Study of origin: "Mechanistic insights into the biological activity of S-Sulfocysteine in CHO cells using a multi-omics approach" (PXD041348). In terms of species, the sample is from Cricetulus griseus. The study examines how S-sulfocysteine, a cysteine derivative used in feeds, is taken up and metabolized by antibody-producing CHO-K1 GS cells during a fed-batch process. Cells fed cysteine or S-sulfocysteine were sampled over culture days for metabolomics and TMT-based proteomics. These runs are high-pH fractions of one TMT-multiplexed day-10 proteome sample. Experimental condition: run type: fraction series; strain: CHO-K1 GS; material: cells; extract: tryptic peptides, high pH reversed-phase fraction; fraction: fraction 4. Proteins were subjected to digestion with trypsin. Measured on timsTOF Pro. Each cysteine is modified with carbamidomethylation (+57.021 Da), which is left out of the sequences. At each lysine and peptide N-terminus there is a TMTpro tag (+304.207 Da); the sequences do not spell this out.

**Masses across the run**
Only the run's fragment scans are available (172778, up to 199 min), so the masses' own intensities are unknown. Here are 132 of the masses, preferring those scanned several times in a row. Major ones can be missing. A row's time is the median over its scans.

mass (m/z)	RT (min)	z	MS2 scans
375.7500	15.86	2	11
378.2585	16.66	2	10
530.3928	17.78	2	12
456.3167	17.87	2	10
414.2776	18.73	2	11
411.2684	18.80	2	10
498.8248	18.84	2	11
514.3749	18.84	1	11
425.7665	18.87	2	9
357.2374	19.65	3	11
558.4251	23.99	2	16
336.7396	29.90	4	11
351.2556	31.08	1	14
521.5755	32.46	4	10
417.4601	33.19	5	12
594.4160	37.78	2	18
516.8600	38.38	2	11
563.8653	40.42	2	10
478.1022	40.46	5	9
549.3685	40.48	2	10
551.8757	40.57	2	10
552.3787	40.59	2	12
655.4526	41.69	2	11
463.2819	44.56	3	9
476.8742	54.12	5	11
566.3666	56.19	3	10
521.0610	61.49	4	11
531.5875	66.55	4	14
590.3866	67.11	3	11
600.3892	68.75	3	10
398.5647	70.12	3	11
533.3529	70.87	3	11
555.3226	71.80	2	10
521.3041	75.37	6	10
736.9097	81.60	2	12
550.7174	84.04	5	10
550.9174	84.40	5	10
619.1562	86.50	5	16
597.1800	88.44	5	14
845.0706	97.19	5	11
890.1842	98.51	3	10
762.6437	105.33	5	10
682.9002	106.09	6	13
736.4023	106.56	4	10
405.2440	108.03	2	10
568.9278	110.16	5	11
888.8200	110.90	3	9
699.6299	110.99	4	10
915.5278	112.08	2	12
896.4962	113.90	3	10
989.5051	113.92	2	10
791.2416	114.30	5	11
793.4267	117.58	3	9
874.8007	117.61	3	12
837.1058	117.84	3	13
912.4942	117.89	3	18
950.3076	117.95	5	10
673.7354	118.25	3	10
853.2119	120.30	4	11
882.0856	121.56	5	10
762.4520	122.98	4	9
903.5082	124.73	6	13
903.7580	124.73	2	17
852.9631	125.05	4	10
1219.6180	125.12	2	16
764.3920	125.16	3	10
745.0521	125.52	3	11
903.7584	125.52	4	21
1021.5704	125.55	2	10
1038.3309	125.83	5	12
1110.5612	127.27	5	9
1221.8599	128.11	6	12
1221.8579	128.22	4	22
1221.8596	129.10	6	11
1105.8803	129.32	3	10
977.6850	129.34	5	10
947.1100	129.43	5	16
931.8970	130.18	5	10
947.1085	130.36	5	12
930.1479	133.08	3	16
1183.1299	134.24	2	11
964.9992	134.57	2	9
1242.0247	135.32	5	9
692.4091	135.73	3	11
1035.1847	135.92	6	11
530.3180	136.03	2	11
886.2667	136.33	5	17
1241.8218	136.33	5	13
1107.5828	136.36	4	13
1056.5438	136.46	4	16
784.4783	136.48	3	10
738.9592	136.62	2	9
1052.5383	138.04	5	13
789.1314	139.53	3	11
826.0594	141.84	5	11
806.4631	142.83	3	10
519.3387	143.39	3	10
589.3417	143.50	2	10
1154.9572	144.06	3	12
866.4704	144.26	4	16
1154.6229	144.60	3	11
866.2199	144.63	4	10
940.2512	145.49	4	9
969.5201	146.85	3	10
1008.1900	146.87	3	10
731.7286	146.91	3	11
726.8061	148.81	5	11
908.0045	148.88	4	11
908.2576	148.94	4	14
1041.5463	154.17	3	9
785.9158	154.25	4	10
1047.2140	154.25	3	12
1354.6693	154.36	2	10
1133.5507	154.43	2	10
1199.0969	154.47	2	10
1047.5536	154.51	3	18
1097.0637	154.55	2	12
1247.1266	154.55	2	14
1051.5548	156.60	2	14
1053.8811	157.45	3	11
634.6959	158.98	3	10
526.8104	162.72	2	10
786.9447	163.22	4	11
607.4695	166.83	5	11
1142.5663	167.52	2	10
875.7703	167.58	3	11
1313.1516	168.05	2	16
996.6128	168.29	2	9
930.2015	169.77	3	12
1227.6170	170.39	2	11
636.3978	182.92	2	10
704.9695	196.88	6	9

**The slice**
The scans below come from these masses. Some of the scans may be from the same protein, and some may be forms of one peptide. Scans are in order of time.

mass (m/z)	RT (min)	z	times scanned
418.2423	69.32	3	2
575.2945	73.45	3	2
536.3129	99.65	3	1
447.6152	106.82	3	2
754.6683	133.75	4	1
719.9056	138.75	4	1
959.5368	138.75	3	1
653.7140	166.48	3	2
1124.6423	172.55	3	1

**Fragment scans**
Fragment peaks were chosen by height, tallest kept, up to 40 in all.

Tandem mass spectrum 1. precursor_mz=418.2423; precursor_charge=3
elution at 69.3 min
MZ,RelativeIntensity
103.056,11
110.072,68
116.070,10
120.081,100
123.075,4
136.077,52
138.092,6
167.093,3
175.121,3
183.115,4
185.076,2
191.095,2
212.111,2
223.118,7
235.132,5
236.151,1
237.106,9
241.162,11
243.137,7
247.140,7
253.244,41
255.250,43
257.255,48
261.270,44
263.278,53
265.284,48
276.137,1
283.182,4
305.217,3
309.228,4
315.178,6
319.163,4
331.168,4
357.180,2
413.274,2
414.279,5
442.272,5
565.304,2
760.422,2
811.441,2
Fragment ions: [(175.121, "y1+"), (565.304, "y4+"), (811.441, "y6+"), (442.272, "b1+"), (414.279, "a1+"), (110.072, "imm. H"), (120.081, "imm. F"), (136.077, "imm. Y"), (305.217, "tag ion")]
Likeliest peptide: HFVNLYR
Confidence: medium
Source protein: 2-oxoglutarate and iron-dependent oxygenase domain-containing protein 3 isoform X1 (Ogfod3, A0A9J7GA71), if the peptide is right

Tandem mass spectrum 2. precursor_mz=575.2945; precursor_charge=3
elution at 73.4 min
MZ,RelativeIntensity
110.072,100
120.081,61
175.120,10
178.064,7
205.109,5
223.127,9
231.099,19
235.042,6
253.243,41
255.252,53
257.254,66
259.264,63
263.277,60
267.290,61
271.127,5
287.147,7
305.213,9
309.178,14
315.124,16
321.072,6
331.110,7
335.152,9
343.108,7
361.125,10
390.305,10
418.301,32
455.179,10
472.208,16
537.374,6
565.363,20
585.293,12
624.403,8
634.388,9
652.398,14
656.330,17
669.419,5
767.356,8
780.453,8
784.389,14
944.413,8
Fragment ions: [(175.120, "y1+"), (335.152, "y2+"), (472.208, "y3+"), (585.293, "y4+"), (656.330, "y5+"), (784.389, "y6+"), (944.413, "y7+"), (418.301, "b1+"), (565.363, "b2+"), (652.398, "b3+"), (780.453, "b4+"), (455.179, "y3-NH3+"), (767.356, "y6-NH3+"), (634.388, "b3-H2O+"), (390.305, "a1+"), (537.374, "a2+"), (624.403, "a3+"), (110.072, "imm. H"), (120.081, "imm. F"), (305.213, "tag ion")]
Likeliest peptide: LFSQCQAIHCR
Confidence: high
Source protein: Leukotriene A(4) hydrolase (Lta4h, A0A3L7IHY9)

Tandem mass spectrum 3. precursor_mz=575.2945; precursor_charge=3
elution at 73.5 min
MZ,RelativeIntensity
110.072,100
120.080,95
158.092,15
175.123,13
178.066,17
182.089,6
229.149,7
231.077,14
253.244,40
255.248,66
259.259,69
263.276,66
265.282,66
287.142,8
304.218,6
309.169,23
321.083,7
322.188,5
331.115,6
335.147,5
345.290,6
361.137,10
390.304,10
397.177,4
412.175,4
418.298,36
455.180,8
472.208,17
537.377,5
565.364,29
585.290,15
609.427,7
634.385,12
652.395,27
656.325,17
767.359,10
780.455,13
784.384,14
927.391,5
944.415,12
The same precursor as scan 2 and at about the same time. Shared peaks include scan 2's b3+, b4+, y2+, y3+, y4+, y5+, y6+ and y7+.
Fragment ions: [(335.147, "y2+"), (472.208, "y3+"), (585.290, "y4+"), (656.325, "y5+"), (784.384, "y6+"), (944.415, "y7+"), (418.298, "b1+"), (565.364, "b2+"), (652.395, "b3+"), (780.455, "b4+"), (158.092, "y1-NH3+"), (455.180, "y3-NH3+"), (767.359, "y6-NH3+"), (927.391, "y7-NH3+"), (634.385, "b3-H2O+"), (390.304, "a1+"), (322.188, "internal-AIH"), (110.072, "imm. H"), (120.080, "imm. F")]
Likeliest peptide: LFSQCQAIHCR
Confidence: high
Source protein: Leukotriene A(4) hydrolase (Lta4h, A0A3L7IHY9)

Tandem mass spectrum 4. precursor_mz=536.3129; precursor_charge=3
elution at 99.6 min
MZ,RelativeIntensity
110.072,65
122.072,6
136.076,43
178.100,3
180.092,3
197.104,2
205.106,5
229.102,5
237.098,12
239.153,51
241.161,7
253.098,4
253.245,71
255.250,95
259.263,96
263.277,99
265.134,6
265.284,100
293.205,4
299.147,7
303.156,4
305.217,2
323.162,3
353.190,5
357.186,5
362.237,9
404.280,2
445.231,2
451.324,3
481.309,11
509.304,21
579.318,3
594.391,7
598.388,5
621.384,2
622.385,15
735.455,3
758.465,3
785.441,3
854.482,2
Fragment ions: [(451.324, "y1+"), (598.388, "y2+"), (735.455, "y3+"), (362.237, "b1+"), (509.304, "b2+"), (622.385, "b3+"), (785.441, "b4+"), (854.482, "b5-H2O+"), (481.309, "a2+"), (594.391, "a3+"), (110.072, "imm. H"), (136.076, "imm. Y"), (305.217, "tag ion")]
Likeliest peptide: GFLYSHFK
Confidence: high
Source protein: Leukotriene A(4) hydrolase (Lta4h, A0A3L7IHY9)

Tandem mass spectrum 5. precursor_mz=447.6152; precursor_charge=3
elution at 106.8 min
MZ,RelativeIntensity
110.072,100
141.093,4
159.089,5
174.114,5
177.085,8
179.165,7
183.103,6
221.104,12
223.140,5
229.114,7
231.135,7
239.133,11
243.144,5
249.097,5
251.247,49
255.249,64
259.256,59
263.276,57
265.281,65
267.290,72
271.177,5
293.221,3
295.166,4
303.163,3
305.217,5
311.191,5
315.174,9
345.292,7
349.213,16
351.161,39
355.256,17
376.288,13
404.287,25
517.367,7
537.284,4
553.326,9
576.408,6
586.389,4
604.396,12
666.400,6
Fragment ions: [(553.326, "y4+"), (666.400, "y5+"), (404.287, "b1+"), (517.367, "b2+"), (604.396, "b3+"), (271.177, "y2-NH3+"), (586.389, "b3-H2O+"), (376.288, "a1+"), (576.408, "a3+"), (110.072, "imm. H"), (305.217, "tag ion")]
Likeliest peptide: VLSALQHLR
Confidence: high
Source protein: Actin, cytoplasmic 1 (H671_4g12234, A0A069C7Y3)

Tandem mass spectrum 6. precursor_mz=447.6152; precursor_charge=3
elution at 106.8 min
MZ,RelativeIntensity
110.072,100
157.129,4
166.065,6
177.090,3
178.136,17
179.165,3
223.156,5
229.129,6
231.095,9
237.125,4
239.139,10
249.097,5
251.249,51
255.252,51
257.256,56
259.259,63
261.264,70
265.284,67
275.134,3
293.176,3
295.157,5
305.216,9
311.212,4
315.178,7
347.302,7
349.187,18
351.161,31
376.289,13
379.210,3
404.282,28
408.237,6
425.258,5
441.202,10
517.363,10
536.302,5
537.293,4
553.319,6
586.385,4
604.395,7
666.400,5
Same precursor as scan 5 and at about the same time. Shared peaks include that scan's b1+, b2+, b3+, y4+ and y5+.
Fragment ions: [(425.258, "y3+"), (553.319, "y4+"), (666.400, "y5+"), (404.282, "b1+"), (517.363, "b2+"), (604.395, "b3+"), (408.237, "y3-NH3+"), (586.385, "b3-H2O+"), (376.289, "a1+"), (110.072, "imm. H")]
Likeliest peptide: VLSALQHLR
Confidence: high
Source protein: Actin, cytoplasmic 1 (H671_4g12234, A0A069C7Y3)

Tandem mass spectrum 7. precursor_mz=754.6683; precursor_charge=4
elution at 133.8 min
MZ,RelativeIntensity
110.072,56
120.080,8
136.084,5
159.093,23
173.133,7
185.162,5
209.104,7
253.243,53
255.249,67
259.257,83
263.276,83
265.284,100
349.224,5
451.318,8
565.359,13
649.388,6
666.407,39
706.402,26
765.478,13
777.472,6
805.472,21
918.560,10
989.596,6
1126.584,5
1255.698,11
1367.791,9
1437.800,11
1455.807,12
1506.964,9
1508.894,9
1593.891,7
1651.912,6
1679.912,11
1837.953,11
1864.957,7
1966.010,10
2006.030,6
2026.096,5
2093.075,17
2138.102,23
Fragment ions: [(451.318, "y1+"), (565.359, "y2+"), (666.407, "y3+"), (765.478, "y4+"), (706.402, "b4+"), (805.472, "b5+"), (918.560, "b6+"), (989.596, "b7+"), (1255.698, "b9+"), (1455.807, "b11+"), (1679.912, "b13+"), (2138.102, "b17+"), (649.388, "y3-NH3+"), (1437.800, "b11-H2O+"), (2006.030, "b16-H2O+"), (777.472, "a5+"), (1651.912, "a13+"), (110.072, "imm. H"), (159.093, "imm. W")]
Likeliest peptide: SLSNVIAHEISHSWTGNLVTNK
Confidence: high
Source protein: Leukotriene A(4) hydrolase (Lta4h, A0A3L7IHY9)

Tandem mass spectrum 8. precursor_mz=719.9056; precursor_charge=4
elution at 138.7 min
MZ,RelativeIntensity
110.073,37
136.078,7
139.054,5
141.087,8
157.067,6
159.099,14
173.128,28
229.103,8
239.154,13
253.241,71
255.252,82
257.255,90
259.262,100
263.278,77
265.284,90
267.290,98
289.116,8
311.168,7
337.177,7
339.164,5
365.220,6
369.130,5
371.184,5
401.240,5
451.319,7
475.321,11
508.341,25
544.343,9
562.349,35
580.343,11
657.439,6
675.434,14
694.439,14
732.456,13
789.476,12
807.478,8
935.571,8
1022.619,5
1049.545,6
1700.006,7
Fragment ions: [(451.319, "y1+"), (508.341, "y2+"), (694.439, "y4+"), (1022.619, "y8+"), (580.343, "y9++"), (807.478, "y13++"), (475.321, "b2+"), (562.349, "b3+"), (675.434, "b4+"), (732.456, "b5+"), (789.476, "b6+"), (544.343, "b3-H2O+"), (110.073, "imm. H")]
Likeliest peptide: GLSLGGSDGGASILDLHSGALSVGK
Confidence: high
Source protein: 2-oxoglutarate and iron-dependent oxygenase domain-containing protein 3 isoform X1 (Ogfod3, A0A9J7GA71)

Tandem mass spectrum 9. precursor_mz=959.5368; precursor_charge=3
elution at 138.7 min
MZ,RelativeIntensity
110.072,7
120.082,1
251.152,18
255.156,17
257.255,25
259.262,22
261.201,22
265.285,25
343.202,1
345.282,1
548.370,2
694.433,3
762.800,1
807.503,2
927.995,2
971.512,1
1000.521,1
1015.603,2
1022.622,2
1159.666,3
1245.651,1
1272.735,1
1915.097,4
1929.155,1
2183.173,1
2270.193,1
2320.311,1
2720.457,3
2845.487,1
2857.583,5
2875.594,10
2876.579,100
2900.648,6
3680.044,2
Fragment ions: [(694.433, "y4+"), (1022.622, "y8+"), (1159.666, "y9+"), (1272.735, "y10+"), (927.995, "b17++"), (971.512, "b18++"), (2183.173, "b21+"), (2270.193, "b22+"), (1245.651, "b12-H2O+"), (2876.579, "parent+"), (110.072, "imm. H")]
Likeliest peptide: GLSLGGSDGGASILDLHSGALSVGK
Confidence: fairly high
Source protein: 2-oxoglutarate and iron-dependent oxygenase domain-containing protein 3 isoform X1 (Ogfod3, A0A9J7GA71)

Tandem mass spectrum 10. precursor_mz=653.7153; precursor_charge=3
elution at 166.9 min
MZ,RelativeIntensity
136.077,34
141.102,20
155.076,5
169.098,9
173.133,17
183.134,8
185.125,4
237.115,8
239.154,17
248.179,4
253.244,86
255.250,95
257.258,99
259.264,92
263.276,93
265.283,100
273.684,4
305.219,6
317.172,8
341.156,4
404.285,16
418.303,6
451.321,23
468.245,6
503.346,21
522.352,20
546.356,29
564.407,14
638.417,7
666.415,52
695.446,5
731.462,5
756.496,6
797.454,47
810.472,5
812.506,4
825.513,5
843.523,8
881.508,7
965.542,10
Fragment ions: [(451.321, "y1+"), (564.407, "y2+"), (695.446, "y3+"), (810.472, "y4+"), (881.508, "y5+"), (404.285, "b1+"), (503.346, "b2+"), (666.415, "b3+"), (797.454, "b4+"), (965.542, "b6+"), (638.417, "a3+"), (468.245, "internal-PALAD"), (136.077, "imm. Y")]
Likeliest peptide: VVYMPALADMLK
Confidence: high
Source protein: Actin, cytoplasmic 1 (H671_4g12234, A0A069C7Y3)

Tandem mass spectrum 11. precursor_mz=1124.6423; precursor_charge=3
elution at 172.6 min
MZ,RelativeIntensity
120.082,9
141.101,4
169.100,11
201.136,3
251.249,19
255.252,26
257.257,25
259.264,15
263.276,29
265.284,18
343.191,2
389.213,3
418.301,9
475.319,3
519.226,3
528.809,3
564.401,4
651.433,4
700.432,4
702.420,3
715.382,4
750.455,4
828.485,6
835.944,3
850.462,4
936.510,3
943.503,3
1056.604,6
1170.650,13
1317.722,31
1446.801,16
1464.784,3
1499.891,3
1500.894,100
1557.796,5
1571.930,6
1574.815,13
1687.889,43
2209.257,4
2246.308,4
Fragment ions: [(564.401, "y2+"), (651.433, "y3+"), (702.420, "y11++"), (1500.894, "y12+"), (1571.930, "y13+"), (418.301, "b1+"), (475.319, "b2+"), (700.432, "b5+"), (828.485, "b6+"), (943.503, "b7+"), (1056.604, "b8+"), (1170.650, "b9+"), (1317.722, "b10+"), (1574.815, "b12+"), (1687.889, "b13+"), (1557.796, "b12-NH3+"), (120.082, "imm. F")]
Likeliest peptide: IGPGAQDLNFEQLLAPPALGSDLVSLK
Confidence: high
Source protein: Protein associated with ABC transporters (H671_3g8683, A0A061IBC4)

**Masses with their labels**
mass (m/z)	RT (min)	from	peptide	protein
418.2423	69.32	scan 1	HFVNLYR (uncertain)	Ogfod3, if the peptide is right
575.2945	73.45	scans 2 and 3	LFSQCQAIHCR	Lta4h
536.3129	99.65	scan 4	GFLYSHFK	Lta4h
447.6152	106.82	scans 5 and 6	VLSALQHLR	Actin, cytoplasmic 1 (A0A069C7Y3)
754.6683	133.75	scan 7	SLSNVIAHEISHSWTGNLVTNK	Lta4h
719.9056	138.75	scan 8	GLSLGGSDGGASILDLHSGALSVGK	Ogfod3
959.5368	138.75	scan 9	GLSLGGSDGGASILDLHSGALSVGK	Ogfod3
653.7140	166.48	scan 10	VVYMPALADMLK	Actin, cytoplasmic 1 (A0A069C7Y3)
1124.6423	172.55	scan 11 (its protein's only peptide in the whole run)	IGPGAQDLNFEQLLAPPALGSDLVSLK	Protein associated with ABC transporters (A0A061IBC4) (rests on one peptide)

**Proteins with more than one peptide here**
- Scans 2, 3, 4 and 7: 3 peptides of Leukotriene A(4) hydrolase (Lta4h, A0A3L7IHY9). These scans cover residues 132-142, 289-310 and 427-434 of its 611 residues.
- Scans 5, 6 and 10: 2 peptides of Actin, cytoplasmic 1 (H671_4g12234, A0A069C7Y3). These scans cover residues 421-432 and 590-598 of its 929 residues.